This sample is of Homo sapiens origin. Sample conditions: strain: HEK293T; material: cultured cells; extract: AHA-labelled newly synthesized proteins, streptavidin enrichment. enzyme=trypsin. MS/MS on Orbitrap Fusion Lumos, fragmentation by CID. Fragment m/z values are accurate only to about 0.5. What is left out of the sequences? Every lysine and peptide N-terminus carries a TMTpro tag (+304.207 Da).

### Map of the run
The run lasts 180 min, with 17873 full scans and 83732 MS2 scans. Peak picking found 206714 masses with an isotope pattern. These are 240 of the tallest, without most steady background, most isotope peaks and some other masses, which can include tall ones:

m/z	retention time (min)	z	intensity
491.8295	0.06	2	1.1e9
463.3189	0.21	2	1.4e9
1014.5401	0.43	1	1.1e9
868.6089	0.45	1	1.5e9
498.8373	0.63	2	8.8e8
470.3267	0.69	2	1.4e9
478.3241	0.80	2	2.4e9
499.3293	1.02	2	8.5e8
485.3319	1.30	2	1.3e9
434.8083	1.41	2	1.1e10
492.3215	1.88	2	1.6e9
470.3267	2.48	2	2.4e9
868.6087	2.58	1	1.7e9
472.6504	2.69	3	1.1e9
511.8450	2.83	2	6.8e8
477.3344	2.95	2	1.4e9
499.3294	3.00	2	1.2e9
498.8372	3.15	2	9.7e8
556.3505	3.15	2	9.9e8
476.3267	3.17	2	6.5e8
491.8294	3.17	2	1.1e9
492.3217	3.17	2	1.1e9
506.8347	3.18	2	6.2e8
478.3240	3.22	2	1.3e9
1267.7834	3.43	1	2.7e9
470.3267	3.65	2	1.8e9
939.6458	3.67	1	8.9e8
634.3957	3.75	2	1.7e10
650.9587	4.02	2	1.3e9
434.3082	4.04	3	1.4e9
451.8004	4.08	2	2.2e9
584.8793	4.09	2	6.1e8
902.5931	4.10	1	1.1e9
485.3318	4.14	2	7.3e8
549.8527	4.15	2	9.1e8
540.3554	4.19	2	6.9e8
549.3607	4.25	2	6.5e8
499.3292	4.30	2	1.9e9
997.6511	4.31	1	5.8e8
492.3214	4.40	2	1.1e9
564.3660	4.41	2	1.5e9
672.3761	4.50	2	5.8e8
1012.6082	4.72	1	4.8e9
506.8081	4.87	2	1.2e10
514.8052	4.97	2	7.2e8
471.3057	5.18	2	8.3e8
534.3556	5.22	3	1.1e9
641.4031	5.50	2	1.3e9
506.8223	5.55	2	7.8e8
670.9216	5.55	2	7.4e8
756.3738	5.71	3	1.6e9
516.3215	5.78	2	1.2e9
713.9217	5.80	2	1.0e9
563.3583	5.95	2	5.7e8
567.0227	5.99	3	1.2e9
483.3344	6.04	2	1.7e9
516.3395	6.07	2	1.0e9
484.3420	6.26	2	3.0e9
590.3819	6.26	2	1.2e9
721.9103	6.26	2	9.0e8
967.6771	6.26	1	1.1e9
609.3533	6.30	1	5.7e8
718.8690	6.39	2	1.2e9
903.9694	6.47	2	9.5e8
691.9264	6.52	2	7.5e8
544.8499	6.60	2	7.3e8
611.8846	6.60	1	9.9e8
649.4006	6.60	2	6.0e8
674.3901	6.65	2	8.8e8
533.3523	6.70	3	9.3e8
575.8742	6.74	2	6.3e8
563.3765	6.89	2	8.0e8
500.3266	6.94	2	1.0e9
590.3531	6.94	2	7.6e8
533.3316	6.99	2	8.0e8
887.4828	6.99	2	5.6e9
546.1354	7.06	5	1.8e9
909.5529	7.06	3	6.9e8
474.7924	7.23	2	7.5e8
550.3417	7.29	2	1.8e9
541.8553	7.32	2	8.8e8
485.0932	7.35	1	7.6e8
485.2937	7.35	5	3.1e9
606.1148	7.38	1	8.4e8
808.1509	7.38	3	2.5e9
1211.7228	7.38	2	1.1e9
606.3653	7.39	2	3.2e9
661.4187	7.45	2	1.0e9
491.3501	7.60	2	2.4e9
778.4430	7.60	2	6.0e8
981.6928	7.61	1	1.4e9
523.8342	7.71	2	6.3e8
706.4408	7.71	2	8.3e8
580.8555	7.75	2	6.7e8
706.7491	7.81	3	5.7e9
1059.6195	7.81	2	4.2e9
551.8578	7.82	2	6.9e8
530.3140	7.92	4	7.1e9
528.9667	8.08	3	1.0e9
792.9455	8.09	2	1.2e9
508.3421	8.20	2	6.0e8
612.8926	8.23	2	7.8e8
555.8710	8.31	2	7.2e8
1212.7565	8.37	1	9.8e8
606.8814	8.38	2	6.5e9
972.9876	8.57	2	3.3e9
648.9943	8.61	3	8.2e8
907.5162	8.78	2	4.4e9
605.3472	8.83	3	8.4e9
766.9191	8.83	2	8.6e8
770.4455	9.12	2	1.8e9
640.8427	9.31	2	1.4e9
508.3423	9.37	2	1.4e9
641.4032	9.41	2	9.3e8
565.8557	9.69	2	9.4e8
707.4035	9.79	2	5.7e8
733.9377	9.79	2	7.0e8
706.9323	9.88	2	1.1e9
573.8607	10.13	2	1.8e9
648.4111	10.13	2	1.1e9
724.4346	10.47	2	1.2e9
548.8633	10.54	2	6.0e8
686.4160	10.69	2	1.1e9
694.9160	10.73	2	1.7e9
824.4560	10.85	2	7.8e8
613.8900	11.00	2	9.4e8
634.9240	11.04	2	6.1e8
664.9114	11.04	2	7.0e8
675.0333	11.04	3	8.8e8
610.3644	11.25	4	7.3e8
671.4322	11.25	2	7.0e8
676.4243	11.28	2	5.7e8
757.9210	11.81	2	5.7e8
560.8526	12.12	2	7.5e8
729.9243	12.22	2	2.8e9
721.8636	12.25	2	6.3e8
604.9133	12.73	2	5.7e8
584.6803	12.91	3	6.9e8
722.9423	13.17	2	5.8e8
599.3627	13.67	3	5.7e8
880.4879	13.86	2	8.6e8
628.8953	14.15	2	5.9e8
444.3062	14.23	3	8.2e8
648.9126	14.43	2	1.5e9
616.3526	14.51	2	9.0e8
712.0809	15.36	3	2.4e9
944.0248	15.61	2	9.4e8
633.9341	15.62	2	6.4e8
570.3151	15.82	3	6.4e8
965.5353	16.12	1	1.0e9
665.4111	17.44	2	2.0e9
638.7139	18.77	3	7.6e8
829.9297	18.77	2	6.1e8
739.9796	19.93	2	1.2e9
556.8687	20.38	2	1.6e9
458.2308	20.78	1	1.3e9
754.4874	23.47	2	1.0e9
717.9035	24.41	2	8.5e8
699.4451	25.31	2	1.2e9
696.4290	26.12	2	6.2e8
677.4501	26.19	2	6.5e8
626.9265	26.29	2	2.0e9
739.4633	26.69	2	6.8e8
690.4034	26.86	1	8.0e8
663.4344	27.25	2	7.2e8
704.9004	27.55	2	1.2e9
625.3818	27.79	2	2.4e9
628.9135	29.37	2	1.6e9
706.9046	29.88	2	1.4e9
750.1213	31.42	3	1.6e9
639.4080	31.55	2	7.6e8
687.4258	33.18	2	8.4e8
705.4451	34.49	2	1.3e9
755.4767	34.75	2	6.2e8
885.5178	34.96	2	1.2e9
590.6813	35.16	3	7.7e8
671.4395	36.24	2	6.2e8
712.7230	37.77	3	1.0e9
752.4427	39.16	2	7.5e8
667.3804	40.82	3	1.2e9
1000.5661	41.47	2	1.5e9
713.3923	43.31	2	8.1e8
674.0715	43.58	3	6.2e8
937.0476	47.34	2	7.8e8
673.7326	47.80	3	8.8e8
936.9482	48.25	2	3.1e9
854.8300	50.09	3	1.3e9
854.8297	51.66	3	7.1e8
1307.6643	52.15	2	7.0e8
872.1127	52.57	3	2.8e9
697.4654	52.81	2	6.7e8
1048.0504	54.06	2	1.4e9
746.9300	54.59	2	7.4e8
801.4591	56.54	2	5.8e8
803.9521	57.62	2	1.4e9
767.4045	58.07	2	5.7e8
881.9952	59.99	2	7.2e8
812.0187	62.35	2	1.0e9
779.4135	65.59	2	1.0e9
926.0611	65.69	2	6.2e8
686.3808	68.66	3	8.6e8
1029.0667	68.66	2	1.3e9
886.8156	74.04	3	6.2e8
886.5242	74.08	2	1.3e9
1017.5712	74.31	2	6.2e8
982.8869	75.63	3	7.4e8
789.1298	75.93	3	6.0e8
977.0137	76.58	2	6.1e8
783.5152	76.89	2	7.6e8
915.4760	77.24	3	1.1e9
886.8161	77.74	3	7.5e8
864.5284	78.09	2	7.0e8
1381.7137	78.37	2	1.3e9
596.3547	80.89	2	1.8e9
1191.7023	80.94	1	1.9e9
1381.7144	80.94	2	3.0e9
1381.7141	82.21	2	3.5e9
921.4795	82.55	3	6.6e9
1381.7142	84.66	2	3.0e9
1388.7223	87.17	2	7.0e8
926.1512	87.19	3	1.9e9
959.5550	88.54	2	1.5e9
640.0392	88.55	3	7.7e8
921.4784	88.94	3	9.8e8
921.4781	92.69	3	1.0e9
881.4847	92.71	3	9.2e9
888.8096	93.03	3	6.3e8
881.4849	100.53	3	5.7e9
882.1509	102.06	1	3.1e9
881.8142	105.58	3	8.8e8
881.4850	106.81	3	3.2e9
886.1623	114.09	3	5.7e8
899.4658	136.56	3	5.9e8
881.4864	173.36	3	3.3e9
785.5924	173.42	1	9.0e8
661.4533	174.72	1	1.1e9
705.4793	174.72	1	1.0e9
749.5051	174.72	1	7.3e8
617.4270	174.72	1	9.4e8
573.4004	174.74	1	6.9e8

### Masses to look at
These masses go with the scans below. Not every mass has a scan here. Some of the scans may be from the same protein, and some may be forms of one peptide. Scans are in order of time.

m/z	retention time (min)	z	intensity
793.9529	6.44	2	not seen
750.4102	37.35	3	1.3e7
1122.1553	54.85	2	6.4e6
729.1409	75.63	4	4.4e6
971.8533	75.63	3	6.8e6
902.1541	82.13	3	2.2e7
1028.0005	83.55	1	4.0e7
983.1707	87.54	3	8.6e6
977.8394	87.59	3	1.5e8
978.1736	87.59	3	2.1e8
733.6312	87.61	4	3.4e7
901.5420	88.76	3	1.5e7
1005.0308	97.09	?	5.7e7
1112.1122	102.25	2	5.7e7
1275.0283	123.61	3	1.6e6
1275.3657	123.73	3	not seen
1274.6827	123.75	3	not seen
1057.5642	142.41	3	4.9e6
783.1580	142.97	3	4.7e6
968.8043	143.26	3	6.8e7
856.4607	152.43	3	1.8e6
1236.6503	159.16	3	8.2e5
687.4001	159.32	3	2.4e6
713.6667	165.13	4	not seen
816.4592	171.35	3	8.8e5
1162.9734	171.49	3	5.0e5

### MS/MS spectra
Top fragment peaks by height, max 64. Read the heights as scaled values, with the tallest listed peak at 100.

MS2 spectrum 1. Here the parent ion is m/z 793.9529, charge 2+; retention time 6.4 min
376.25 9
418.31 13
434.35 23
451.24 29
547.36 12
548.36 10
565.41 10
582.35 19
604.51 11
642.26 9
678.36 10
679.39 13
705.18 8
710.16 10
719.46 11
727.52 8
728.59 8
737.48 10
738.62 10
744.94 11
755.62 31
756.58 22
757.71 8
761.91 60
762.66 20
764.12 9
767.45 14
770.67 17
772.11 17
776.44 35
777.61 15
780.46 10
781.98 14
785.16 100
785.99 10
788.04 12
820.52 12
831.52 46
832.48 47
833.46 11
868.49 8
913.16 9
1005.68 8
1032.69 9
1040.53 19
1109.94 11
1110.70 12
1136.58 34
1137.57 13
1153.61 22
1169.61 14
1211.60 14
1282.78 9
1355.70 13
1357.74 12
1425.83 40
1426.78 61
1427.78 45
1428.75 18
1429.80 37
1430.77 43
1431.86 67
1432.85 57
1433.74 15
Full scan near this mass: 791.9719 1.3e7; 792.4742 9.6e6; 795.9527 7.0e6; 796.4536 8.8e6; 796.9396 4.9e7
Fragment ions:
- precursor-18^2, 785.16
- b7, 1136.58
- y1, 451.24
- b1 or y1-17, 434.35
- y7, 1153.61
- y6, 1040.53
- y2, 582.35
- b4, 767.45
- b7 isotope, 1137.57
- y4, 820.52
- b2, 547.36
- y3, 719.46
- b5, 868.49
Proposed peptides:
- EIGYTHMK | fairly high

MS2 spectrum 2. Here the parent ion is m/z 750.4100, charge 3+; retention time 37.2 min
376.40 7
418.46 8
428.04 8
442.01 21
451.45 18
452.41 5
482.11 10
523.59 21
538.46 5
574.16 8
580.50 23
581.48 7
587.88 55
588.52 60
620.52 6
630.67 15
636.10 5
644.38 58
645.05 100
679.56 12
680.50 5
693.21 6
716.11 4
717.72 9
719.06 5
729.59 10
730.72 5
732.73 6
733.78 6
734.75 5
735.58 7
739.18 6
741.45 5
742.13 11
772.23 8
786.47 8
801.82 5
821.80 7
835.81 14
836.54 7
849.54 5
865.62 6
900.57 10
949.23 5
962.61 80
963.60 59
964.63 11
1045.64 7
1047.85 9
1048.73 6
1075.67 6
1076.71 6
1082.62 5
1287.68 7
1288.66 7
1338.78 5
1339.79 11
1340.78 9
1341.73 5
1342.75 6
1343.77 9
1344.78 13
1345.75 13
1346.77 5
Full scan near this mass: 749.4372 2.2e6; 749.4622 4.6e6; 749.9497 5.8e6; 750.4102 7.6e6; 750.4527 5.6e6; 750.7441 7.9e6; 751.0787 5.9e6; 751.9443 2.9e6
Fragment ions:
- y5, 962.61
- y5 isotope, 963.60
- b10^2, 644.38
- b9^2, 587.88
- y2, 580.50
- b8^2, 523.59
- b7^2, 442.01
- y1, 451.45
- b13^2, 835.81
- y3, 679.56
- y5^2, 482.11
- y2 isotope, 581.48
- b8, 1045.64
- b1, 376.40
- b10, 1287.68
- y6, 1075.67
- b11^2, 693.21
- y4, 865.62
- y6 isotope, 1076.71
- y3 isotope, 680.50
- y1 isotope, 452.41
- y6^2, 538.46
Proposed peptides:
- APGSAGHYELPWVEK | high

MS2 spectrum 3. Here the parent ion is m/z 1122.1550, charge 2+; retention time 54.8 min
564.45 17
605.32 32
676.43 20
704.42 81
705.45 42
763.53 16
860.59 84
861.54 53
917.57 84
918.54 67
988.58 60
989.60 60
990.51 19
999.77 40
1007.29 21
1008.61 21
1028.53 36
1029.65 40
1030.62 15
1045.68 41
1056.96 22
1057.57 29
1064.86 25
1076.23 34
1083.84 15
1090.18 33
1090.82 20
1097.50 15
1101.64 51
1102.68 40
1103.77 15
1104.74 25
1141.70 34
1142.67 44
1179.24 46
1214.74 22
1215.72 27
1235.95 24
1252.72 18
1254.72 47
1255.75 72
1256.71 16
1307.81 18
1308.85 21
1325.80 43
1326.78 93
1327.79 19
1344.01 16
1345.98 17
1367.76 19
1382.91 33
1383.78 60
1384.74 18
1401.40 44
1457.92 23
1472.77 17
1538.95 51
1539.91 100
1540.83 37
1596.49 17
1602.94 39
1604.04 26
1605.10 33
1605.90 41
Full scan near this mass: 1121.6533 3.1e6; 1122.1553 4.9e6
Fragment ions:
- y7, 917.57
- y6, 860.59
- b4, 704.42
- y8, 988.58
- y6 isotope, 861.54
- y9, 1101.64
- y13, 1538.95
- b9, 1254.72
- b10, 1325.80
- b4 isotope, 705.45
- y9 isotope, 1102.68
- b7, 1028.53
- b8, 1141.70
- b11, 1382.91
- b3, 605.32
- y10, 1214.74
- b10-17, 1308.85
- a4, 676.43
- b10-18, 1307.81
- y5, 763.53
Proposed peptides:
- EGNVPNIIIAGPPGTGK selected as M+1 | medium
- EGNVPN(deam)IIIAGPPGTGK | very low
A deamidated peptide is hard to tell from a heavier isotope of the unmodified one.

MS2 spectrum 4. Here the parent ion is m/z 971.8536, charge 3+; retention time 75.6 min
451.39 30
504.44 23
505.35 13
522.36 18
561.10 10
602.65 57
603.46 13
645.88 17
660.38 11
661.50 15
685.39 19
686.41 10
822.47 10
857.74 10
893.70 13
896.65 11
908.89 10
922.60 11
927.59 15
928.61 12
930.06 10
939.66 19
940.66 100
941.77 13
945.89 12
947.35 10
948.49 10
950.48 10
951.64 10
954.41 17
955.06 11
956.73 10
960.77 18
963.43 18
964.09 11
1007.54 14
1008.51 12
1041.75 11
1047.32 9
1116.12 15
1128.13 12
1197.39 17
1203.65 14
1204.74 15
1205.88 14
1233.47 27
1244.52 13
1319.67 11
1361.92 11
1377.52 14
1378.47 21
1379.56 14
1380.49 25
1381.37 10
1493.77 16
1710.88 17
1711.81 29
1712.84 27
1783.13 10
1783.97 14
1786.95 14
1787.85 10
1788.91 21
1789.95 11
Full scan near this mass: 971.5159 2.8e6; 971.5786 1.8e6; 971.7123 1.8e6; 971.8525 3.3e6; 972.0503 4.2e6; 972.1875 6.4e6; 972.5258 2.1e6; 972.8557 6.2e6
Fragment ions:
- y8^2, 602.65
- y1, 451.39
- y3, 685.39
- y2, 522.36
- b12, 1710.88
- y14^2 or b14^2, 954.41
- b3, 661.50
- y6 or b6, 1007.54
- y8, 1203.65
- y12^3 or b7^2, 561.10
- y3 isotope, 686.41
- y4, 822.47
Proposed peptides:
- NNQFQALLQYADPVNAHYAK | high

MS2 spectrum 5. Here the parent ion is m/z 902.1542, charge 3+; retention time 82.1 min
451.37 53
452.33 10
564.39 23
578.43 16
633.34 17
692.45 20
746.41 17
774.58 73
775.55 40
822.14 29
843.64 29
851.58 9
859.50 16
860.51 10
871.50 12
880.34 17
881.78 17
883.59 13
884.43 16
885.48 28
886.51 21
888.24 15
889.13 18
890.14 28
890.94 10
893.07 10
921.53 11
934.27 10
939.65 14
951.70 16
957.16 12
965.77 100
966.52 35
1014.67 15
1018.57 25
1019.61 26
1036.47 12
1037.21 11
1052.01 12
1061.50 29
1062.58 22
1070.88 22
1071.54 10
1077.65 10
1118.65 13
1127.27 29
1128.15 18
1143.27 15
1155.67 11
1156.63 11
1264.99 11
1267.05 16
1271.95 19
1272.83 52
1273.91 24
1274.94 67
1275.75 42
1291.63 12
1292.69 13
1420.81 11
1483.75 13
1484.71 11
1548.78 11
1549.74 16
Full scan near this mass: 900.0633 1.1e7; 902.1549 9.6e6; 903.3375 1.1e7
Fragment ions:
- b14^2, 965.77
- y4, 774.58
- y1, 451.37
- b7, 1061.50
- y5-18, 885.48
- y6, 1018.57
- y2, 564.39
- b16^2, 1070.88
- b7 isotope, 1062.58
- b3, 633.34
- y12^2, 880.34
- b4, 746.41
- y7^2, 578.43
- b11, 1549.74
- b5, 859.50
- b15^2, 1014.67
- b17-18^2, 1118.65
- y15^2, 1036.47
- b9, 1291.63
- b14-18^2, 957.16
- y7, 1155.67
- b10, 1420.81
- y1 isotope, 452.33
- b5 isotope, 860.51
Proposed peptides:
- NVDLLSDMVQ(deam)EHDEPILK | medium
- NVDLLSDMVQEHDEPILK selected as M+1 | very low
A deamidated peptide is hard to tell from a heavier isotope of the unmodified one.

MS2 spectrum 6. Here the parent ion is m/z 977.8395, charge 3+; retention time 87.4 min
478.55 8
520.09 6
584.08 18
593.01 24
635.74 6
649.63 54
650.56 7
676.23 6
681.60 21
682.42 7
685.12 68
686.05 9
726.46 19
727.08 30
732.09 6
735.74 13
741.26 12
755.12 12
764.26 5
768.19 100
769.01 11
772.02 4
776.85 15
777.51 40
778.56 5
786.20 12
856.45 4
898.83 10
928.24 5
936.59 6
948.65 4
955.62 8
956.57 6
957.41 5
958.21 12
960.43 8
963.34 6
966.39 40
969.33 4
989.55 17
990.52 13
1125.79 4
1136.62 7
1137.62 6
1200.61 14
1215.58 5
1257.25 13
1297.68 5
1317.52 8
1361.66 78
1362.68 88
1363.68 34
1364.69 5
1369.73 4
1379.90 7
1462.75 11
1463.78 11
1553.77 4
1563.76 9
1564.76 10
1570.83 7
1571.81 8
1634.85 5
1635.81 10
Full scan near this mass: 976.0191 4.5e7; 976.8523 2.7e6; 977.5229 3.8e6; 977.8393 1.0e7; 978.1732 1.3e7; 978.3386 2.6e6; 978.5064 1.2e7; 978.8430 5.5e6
Fragment ions:
- y12, 1361.66
- b10^2, 685.12
- b9^2, 649.63
- y7, 777.51
- b8^2, 593.01
- y12^2, 681.60
- y9, 989.55
- b12-18^2, 776.85
- b19^2, 1200.61
- b11^2, 735.74
- y9 isotope, 990.52
- b12^2, 786.20
- y13 isotope, 1463.78
- y13, 1462.75
- y14 isotope, 1564.76
- b14^2, 898.83
- y14, 1563.76
- b6, 955.62
- b12 isotope, 1571.81
- b6^2, 478.55
- y10, 1136.62
- b12, 1570.83
- b6 isotope, 956.57
- y13^2, 732.09
- y10 isotope, 1137.62
- y15, 1634.85
- b9, 1297.68
- y7 isotope, 778.56
- b5, 856.45
Proposed peptides:
- GHNGWVTQIATTPQFPDMILSASR | fairly high

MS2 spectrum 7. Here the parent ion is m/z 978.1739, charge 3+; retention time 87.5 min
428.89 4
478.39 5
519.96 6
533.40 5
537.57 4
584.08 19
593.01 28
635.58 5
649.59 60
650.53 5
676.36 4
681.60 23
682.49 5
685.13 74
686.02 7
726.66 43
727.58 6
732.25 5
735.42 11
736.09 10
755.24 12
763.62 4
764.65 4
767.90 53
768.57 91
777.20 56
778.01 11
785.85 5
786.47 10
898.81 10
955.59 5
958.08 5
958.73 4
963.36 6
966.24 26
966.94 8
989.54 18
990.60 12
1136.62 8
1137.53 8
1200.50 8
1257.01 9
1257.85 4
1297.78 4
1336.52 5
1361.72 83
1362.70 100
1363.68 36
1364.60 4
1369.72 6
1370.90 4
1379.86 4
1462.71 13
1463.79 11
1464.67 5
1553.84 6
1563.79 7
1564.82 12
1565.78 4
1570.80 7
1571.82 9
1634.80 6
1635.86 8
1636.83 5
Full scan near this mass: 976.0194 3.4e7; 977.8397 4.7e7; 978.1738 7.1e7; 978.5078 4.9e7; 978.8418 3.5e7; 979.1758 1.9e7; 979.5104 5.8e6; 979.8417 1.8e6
Fragment ions:
- y12, 1361.72
- b10^2, 685.13
- b9^2, 649.59
- y7 or b12-18^2, 777.20
- b8^2, 593.01
- y12^2, 681.60
- y9, 989.54
- y13, 1462.71
- y9 isotope, 990.60
- y13 isotope, 1463.79
- b11^2, 735.42
- b14^2, 898.81
- b20^2, 1257.01
- b12 isotope, 1571.82
- y10, 1136.62
- y14, 1563.79
- b12, 1570.80
- y15, 1634.80
- b12-17, 1553.84
- b12^2, 785.85
- b6, 955.59
- y5, 533.40
- b6^2, 478.39
- b9, 1297.78
- b5^2, 428.89
Proposed peptides:
- GHNGWVTQIATTPQFPDMILSASR selected as M+1 | low
- GHNGWVTQIATTPQ(deam)FPDMILSASR | very low
- GHN(deam)GWVTQIATTPQFPDMILSASR | very low
- GHNGWVTQ(deam)IATTPQFPDMILSASR | very low

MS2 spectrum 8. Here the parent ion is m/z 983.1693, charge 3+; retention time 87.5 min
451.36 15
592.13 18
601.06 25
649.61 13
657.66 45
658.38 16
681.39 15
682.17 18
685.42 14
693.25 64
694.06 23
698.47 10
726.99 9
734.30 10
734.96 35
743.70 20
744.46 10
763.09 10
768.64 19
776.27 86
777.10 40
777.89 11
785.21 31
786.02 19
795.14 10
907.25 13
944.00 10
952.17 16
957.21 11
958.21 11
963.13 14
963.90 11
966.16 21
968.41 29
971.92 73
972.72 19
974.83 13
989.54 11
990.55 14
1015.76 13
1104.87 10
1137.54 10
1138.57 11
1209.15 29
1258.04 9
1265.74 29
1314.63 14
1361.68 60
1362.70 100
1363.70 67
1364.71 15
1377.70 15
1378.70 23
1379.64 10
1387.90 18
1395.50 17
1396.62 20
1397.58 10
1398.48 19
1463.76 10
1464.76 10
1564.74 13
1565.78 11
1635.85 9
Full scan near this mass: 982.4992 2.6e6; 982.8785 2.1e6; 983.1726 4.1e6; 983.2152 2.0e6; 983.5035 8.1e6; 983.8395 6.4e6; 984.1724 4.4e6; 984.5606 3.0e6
Fragment ions:
- b10^2, 693.25
- y12, 1361.68
- b9^2, 657.66
- b8^2, 601.06
- b11^2, 743.70
- a4, 658.38
- y12^2, 681.39
- y9, 989.54
Proposed peptides:
- GH(ox)NGWVTQIATTPQFPDMILSASR | very low
- GHNGW(ox)VTQIATTPQFPDMILSASR | very low
The doubt is over which residue is modified.

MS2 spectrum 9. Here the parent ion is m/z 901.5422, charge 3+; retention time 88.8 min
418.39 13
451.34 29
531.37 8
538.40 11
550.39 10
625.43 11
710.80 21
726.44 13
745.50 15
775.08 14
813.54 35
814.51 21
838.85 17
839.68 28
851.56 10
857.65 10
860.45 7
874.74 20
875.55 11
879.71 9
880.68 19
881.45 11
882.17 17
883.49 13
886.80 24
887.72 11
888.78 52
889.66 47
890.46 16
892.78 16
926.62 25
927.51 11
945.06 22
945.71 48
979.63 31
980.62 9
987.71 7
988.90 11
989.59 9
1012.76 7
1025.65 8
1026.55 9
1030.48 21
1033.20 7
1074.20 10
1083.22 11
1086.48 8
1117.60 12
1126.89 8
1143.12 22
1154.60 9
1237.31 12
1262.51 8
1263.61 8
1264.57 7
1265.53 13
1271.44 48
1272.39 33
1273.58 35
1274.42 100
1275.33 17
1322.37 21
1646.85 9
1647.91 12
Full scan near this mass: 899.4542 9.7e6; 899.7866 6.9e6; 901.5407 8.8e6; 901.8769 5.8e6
Fragment ions:
- b10^2, 888.78
- b11^2, 945.71
- y5, 813.54
- y12^2, 979.63
- y1, 451.34
- b9^2, 839.68
- y6, 926.62
- y15^2, 1143.12
- y5 isotope, 814.51
- b7^2, 710.80
- b5, 874.74
- b4, 745.50
- b8^2, 775.08
- b1, 418.39
- y4, 726.44
- y3, 625.43
- b14^2, 1083.22
- y6 isotope, 927.51
- y2, 538.40
- b5 isotope, 875.55
- b14-18^2, 1074.20
- y8, 1154.60
- b12^2, 989.59
- b2, 531.37
- b15^2, 1126.89
- y7, 1025.65
- y14^2, 1086.48
- b6, 987.71
Proposed peptides:
- IIVDELKQ(deam)EVISTSSK | medium
- IIVDELKQEVISTSSK selected as M+1 | very low
A deamidated peptide is hard to tell from a heavier isotope of the unmodified one.

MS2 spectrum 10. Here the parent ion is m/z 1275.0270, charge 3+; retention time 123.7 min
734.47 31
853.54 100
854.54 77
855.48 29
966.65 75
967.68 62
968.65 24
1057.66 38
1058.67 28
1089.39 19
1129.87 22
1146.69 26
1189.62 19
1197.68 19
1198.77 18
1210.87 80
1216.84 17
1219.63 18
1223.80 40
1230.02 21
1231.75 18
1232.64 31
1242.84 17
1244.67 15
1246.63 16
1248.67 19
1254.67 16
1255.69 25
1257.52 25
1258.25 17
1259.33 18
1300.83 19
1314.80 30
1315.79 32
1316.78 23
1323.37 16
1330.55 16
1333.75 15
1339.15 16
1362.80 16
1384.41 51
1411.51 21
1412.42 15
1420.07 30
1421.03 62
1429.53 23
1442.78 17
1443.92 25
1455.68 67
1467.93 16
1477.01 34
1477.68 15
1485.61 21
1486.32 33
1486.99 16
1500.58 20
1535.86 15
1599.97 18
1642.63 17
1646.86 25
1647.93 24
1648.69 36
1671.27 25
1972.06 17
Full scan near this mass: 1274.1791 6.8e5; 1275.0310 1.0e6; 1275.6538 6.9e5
Fragment ions:
- y8, 853.54
- y9, 966.65
- y12, 1223.80
- b8, 1057.66
- b28-18^2, 1420.07
- b11, 1314.80
- b8 isotope, 1058.67
- b29^2, 1485.61
- b10-18, 1197.68
- b12, 1442.78
- y26^2, 1254.67
- y15-18, 1535.86
Proposed peptides:
- AQAALQAVSAVQSGSLALSGGPSNEGTVLPGQSPVLR selected as M+1 | very low
- AQAALQAVSAVQ(deam)SGSLALSGGPSNEGTVLPGQSPVLR | very low
- AQAALQ(deam)AVSAVQSGSLALSGGPSNEGTVLPGQSPVLR | very low
- AQ(deam)AALQAVSAVQSGSLALSGGPSNEGTVLPGQSPVLR | very low

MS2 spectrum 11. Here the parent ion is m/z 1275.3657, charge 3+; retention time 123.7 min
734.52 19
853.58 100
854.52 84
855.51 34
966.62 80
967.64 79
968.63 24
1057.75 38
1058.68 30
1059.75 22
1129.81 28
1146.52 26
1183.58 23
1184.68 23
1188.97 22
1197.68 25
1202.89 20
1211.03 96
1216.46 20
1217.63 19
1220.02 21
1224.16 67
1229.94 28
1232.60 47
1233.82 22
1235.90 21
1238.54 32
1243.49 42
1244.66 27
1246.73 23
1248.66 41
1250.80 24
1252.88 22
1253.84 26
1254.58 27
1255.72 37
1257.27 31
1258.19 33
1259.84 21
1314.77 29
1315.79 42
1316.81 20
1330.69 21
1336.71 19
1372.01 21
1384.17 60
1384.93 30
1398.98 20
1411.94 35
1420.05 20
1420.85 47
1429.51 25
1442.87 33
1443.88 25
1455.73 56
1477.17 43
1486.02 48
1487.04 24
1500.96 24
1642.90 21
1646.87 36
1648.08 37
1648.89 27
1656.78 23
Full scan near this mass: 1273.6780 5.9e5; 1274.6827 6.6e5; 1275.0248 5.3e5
Fragment ions:
- y8, 853.58
- y9, 966.62
- b8, 1057.75
- b12, 1442.87
- b8 isotope, 1058.68
- b11, 1314.77
- b10-18, 1197.68
- b12 isotope, 1443.88
- b24^2, 1235.90
- b28-18^2, 1420.05
Proposed peptides:
- AQAALQAVSAVQSGSLALSGGPSNEGTVLPGQSPVLR selected as M+2 | low

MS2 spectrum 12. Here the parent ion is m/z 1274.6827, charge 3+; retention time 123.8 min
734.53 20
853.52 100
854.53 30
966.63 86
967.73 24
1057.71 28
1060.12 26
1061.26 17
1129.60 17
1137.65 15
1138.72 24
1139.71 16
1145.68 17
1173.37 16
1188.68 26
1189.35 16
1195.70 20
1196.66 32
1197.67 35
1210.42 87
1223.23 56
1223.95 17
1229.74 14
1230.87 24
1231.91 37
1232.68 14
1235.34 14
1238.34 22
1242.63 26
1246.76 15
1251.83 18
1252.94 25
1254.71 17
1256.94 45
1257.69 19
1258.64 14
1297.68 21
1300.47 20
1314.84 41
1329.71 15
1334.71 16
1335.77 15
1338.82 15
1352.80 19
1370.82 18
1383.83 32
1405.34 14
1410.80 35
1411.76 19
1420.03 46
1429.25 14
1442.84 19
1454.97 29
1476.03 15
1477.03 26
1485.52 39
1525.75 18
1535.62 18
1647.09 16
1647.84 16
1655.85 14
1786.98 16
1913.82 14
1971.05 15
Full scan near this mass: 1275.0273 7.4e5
Fragment ions:
- y8, 853.52
- y9, 966.63
- b28-18^2, 1420.03
- b11, 1314.84
- b29^2, 1485.52
- b10-18, 1197.67
- y8 isotope, 854.53
- b8, 1057.71
- y9 isotope, 967.73
- b25^2, 1300.47
- b12, 1442.84
- y13, 1352.80
- y26^2, 1254.71
- b16, 1786.98
- b18, 1971.05
- b28^2, 1429.25
- b15-18, 1655.85
Proposed peptides:
- AQAALQAVSAVQSGSLALSGGPSNEGTVLPGQSPVLR | fairly high

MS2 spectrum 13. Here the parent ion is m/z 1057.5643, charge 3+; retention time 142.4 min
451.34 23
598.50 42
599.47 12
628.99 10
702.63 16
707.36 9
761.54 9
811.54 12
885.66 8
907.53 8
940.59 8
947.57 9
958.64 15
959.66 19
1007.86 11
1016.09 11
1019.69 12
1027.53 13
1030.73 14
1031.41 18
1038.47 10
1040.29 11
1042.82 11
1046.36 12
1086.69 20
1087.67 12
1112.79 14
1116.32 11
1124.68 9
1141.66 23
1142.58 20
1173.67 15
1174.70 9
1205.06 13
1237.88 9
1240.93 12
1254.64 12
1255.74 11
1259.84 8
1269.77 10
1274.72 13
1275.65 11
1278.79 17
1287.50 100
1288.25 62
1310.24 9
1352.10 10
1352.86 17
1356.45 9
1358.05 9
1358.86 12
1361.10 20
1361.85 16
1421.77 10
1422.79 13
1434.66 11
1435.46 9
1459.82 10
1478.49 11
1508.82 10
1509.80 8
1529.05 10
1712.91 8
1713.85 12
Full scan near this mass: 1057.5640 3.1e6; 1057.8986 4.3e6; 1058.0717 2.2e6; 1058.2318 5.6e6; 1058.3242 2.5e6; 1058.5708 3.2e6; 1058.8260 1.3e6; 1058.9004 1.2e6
Fragment ions:
- b21^2, 1287.50
- y2, 598.50
- y7, 1141.66
- y1, 451.34
- y7 isotope, 1142.58
- b7, 1086.69
- b8, 1173.67
- b6, 958.64
- y6, 1027.53
- b9, 1274.72
- y8, 1254.64
- y4, 811.54
- y2 isotope, 599.47
- b7 isotope, 1087.67
- b18^2, 1116.32
- b9 isotope, 1275.65
- y8 isotope, 1255.74
- b11, 1508.82
- b10, 1421.77
- b8 isotope, 1174.70
- y7-17, 1124.68
- b20^2, 1237.88
- b11 isotope, 1509.80
- b14^2, 885.66
- b13, 1712.91
Proposed peptides:
- QALNNLQSTFSGFGFINSENVFK | high

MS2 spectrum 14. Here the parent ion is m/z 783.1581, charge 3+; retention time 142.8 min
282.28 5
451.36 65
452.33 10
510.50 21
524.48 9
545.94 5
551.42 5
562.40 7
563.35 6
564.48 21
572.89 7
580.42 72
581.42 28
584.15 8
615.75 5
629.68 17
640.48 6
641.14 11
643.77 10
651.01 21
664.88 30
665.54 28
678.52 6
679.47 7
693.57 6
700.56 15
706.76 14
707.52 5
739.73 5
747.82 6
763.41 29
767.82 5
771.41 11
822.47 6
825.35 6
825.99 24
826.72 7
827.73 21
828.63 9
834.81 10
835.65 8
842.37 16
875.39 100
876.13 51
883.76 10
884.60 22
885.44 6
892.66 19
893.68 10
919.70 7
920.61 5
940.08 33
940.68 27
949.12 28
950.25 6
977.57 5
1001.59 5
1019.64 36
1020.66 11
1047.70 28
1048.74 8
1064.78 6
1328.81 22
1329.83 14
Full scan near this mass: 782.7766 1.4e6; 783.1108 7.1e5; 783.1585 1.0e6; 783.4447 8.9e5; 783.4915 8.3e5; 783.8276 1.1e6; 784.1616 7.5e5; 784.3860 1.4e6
Fragment ions:
- y1, 451.36
- y7, 1019.64
- b15-18^2, 940.08
- b9^2, 664.88
- b15^2, 949.12
- b6, 1047.70
- y3, 665.54
- b9, 1328.81
- y7^2, 510.50
- y2, 564.48
- y10^2, 651.01
- b8^2, 629.68
- b13^2, 842.37
- b9 isotope, 1329.83
- y7 isotope, 1020.66
- y1 isotope, 452.33
- b14-18^2 or y14-17^2, 883.76
- b6^2, 524.48
- b6 isotope, 1048.74
- y13-18^2, 826.72
- b5, 919.70
- b3, 678.52
- y8^2, 545.94
- b5 isotope, 920.61
- y7-18, 1001.59
Proposed peptides:
- LFLLQQPLAPSGLTLK | high

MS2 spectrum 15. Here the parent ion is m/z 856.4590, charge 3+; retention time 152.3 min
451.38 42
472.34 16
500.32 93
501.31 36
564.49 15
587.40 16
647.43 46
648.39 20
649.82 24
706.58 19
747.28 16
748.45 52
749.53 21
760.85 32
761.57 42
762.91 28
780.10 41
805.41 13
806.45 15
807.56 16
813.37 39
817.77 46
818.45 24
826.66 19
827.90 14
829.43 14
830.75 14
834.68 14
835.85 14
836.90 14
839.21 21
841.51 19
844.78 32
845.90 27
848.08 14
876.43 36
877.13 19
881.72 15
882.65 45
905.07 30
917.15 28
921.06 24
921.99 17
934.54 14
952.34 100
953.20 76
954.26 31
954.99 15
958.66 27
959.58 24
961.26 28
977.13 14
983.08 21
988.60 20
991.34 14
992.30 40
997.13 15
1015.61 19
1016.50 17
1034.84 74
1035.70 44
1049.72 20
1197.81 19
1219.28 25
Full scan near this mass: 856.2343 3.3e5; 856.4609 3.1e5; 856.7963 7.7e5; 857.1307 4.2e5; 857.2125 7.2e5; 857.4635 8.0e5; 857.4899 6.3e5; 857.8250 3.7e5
Fragment ions:
- y4, 500.32
- b16^2, 1034.84
- b4, 748.45
- y5, 647.43
- b12^2, 817.77
- y4 isotope, 501.31
- b11^2, 760.85
- b15^2, 961.26
- b6, 958.66
- b4 isotope, 749.53
- y5 isotope, 648.39
- y8, 934.54
- y7 or y14^2, 805.41
Proposed peptides:
- ETNVPISFSQLLESAFPEVR | fairly high

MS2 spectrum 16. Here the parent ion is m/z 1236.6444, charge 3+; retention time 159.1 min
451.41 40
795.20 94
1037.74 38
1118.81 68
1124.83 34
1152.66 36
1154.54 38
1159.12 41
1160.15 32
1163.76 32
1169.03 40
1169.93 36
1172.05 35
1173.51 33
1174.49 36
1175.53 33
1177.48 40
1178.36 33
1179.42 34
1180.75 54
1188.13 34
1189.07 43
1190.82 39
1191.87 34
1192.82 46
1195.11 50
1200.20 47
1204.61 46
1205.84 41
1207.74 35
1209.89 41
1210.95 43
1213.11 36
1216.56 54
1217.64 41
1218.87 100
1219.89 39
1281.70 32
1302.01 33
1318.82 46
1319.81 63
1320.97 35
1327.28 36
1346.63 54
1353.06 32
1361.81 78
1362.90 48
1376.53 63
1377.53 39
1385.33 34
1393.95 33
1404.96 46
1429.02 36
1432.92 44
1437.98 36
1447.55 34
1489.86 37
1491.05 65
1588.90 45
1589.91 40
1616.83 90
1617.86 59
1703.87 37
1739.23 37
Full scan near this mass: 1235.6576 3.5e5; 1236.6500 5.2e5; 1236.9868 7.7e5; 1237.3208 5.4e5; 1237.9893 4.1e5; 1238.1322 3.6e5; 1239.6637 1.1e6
Fragment ions:
- y12, 1218.87
- y16, 1616.83
- b10, 1361.81
- y13, 1319.81
- y16 isotope, 1617.86
- b20^2, 1195.11
- b10 isotope, 1362.90
- b12, 1588.90
- y14, 1432.92
- b12 isotope, 1589.91
- y12 isotope, 1219.89
- y17, 1703.87
- b31^2, 1739.23
- b11, 1489.86
- y23^2, 1174.49
- y13 isotope, 1320.97
Proposed peptides:
- ILASWTNSAIQVLESSSPSLTDSLNGNSSIVGR | fairly high

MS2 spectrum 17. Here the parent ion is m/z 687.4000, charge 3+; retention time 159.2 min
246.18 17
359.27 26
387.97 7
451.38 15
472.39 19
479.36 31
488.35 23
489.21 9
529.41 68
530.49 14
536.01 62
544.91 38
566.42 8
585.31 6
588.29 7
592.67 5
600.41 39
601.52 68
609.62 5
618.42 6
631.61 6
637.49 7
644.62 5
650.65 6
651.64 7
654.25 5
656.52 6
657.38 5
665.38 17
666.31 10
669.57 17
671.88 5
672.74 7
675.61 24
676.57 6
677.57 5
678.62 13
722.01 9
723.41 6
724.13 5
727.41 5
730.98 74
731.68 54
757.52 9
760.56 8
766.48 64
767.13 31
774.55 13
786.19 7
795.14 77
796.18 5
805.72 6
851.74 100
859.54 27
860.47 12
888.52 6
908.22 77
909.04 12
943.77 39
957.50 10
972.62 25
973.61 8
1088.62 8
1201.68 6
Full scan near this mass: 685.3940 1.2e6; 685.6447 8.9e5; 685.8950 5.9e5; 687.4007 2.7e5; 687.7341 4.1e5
Fragment ions:
- b14^2, 851.74
- b15^2, 908.22
- b13^2, 795.14
- b11^2, 730.98
- y5, 529.41
- b9^2, 601.52
- b12^2, 766.48
- b8-18^2, 536.01
- b16^2, 943.77
- y6, 600.41
- b8^2, 544.91
- y8, 859.54
- y3, 359.27
- y9, 972.62
- b7^2, 488.35
- y4, 472.39
- y2, 246.18
- b10^2, 665.38
- y5 isotope, 530.49
- b5, 774.55
- y8 isotope, 860.47
- b7-18, 957.50
- y14^2 or b11-18^2, 722.01
- b12-18^2 or b5-17, 757.52
- y9 isotope, 973.61
- b8, 1088.62
- b9, 1201.68
- b10-18^2, 656.52
- b6, 888.52
- b3, 618.42
Proposed peptides:
- IAEGVNSLLQMAGLLAR | high

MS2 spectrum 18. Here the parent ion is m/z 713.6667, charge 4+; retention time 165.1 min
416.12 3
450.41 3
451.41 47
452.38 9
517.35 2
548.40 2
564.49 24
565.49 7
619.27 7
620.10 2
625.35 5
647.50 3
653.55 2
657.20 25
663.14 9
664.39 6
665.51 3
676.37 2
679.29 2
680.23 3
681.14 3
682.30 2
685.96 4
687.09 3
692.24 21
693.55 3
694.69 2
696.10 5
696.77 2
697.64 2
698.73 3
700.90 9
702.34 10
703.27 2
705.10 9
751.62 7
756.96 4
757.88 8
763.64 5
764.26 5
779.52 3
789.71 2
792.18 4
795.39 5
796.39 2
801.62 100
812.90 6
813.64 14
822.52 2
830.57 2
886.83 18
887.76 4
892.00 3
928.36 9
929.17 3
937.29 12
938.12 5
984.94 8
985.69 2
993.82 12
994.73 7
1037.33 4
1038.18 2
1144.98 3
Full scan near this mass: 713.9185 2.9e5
Fragment ions:
- y1, 451.41
- y2, 564.49
- b14^2, 886.83
- b16^2, 993.82
- b15^2, 937.29
- b15-18^2, 928.36
- y1 isotope, 452.38
- b16-18^2, 984.94
- y2 isotope, 565.49
- y4, 779.52
Proposed peptides:
- SGEALLLDTAHVLFTLSSQIK | fairly high

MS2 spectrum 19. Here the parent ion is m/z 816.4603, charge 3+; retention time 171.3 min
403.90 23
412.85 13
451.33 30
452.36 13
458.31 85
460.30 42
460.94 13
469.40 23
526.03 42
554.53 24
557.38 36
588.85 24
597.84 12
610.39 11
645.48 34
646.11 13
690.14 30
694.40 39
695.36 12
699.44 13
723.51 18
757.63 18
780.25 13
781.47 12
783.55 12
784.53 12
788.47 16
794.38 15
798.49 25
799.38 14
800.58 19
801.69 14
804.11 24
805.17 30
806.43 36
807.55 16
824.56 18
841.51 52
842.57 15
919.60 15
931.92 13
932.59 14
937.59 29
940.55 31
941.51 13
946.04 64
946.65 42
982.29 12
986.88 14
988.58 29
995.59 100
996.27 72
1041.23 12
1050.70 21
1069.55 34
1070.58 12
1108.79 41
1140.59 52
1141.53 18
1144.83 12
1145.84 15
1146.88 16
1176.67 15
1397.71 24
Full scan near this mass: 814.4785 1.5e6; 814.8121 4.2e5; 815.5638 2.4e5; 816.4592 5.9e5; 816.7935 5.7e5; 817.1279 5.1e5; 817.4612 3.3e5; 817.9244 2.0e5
Fragment ions:
- b16^2, 995.59
- y4, 458.31
- b15^2, 946.04
- y7, 841.51
- y10, 1140.59
- b7^2, 526.03
- b18^2, 1108.79
- y6, 694.40
- y5, 557.38
- y9, 1069.55
- b10-18^2, 645.48
- y8, 940.55
- b11^2, 690.14
- b6, 937.59
- y13, 1397.71
- b7, 1050.70
- y10 isotope, 1141.53
- b5, 824.56
- b4, 723.51
- b6-18 or y17^2, 919.60
- y7 isotope, 842.57
- b9-18, 1176.67
- y8 isotope, 941.51
- y13^2, 699.44
- y6 isotope, 695.36
- y9 isotope, 1070.58
- b3, 610.39
Proposed peptides:
- FSALTILGSIAEVFHVPEGR | high

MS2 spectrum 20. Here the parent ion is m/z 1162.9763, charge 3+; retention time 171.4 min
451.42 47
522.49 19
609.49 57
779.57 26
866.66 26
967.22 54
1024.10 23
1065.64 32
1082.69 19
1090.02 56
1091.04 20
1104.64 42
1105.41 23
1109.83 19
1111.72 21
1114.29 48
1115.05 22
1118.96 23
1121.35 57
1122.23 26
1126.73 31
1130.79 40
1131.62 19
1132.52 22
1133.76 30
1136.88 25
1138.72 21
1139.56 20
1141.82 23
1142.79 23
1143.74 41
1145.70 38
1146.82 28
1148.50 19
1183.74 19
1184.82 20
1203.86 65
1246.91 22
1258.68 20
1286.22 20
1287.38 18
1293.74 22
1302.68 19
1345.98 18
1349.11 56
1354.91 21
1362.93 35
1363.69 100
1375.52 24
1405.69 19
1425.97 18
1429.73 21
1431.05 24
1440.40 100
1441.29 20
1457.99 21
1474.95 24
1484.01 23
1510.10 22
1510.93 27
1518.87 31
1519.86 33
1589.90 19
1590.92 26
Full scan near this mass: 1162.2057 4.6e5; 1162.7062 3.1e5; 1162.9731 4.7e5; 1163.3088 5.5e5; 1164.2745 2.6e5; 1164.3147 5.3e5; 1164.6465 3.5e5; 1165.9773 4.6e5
Fragment ions:
- y22^2, 1363.69
- y3, 609.49
- y1, 451.42
- b17-18^2, 1143.74
- b7, 1130.79
- b10 or b25^2, 1518.87
- y6, 866.66
- y5, 779.57
- b23-18^2, 1431.05
- y10-18, 1293.74
- b19^2, 1246.91
- b25-18^2, 1510.10
- b21^2 or y22-18^2, 1354.91
- b8, 1258.68
- y8, 1082.69
- b11, 1589.90
- y2, 522.49
- y9, 1183.74
- b7 isotope, 1131.62
- b9, 1405.69
- b21-18^2, 1345.98
Proposed peptides:
- DVLEQIQQFLATQLIMQTSESGISAK | fairly high

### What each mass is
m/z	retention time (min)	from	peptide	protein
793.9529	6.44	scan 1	EIGYTHMK	RFC2
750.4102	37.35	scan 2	APGSAGHYELPWVEK	RFC2
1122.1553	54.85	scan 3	EGNVPNIIIAGPPGTGK selected as M+1 (uncertain)	RFC2
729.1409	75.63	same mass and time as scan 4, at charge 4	NNQFQALLQYADPVNAHYAK	PTBP3
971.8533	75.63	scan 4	NNQFQALLQYADPVNAHYAK	PTBP3
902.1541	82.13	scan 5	NVDLLSDMVQ(deam)EHDEPILK (uncertain)	NAP1L1
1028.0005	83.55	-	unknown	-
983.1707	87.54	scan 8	GH(ox)NGWVTQIATTPQFPDMILSASR (only a guess)	RACK1, if the peptide is right
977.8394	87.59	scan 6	GHNGWVTQIATTPQFPDMILSASR	RACK1
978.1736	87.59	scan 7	GHNGWVTQIATTPQFPDMILSASR selected as M+1 (modification uncertain)	RACK1
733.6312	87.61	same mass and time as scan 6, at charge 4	GHNGWVTQIATTPQFPDMILSASR	RACK1
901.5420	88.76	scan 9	IIVDELKQ(deam)EVISTSSK (uncertain)	RACK1
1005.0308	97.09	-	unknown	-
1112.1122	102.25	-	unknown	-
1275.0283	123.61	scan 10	AQAALQAVSAVQSGSLALSGGPSNEGTVLPGQSPVLR selected as M+1 (only a guess)	PTBP3, if the peptide is right
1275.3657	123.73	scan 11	AQAALQAVSAVQSGSLALSGGPSNEGTVLPGQSPVLR selected as M+2 (only a guess)	PTBP3, if the peptide is right
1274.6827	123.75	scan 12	AQAALQAVSAVQSGSLALSGGPSNEGTVLPGQSPVLR	PTBP3
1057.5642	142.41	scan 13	QALNNLQSTFSGFGFINSENVFK	RFC2
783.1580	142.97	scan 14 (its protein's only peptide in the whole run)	LFLLQQPLAPSGLTLK	RHBDD2 (rests on one peptide)
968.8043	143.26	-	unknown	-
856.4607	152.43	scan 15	ETNVPISFSQLLESAFPEVR	THADA
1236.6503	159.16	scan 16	ILASWTNSAIQVLESSSPSLTDSLNGNSSIVGR	THADA
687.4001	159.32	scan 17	IAEGVNSLLQMAGLLAR	RFC2
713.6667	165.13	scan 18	SGEALLLDTAHVLFTLSSQIK	THADA
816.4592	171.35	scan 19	FSALTILGSIAEVFHVPEGR	THADA
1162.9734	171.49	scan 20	DVLEQIQQFLATQLIMQTSESGISAK	BRD8

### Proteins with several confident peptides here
- Scans 1, 2, 3, 13 and 17: 5 peptides of Replication factor C subunit 2 (RFC2, P35250). These scans cover residues 27-41, 66-82, 231-253 and 319-343 of its 354 residues.
- Scans 4 and 12: 2 peptides of Polypyrimidine tract-binding protein 3 (PTBP3, O95758). These scans cover residues 147-183 and 217-236 of its 552 residues. Scans 10 and 11 may belong here too.
- Scans 6, 7 and 9: 2 peptides of Small ribosomal subunit protein RACK1 (RACK1, P63244). These scans cover residues 13-36 and 265-280 of its 317 residues. Scan 8 may belong here too.
- Scans 15, 16, 18 and 19: 4 peptides of tRNA (32-2'-O)-methyltransferase regulator THADA (THADA, Q6YHU6). These scans cover residues 328-348, 359-391, 753-772 and 1538-1557 of its 1953 residues.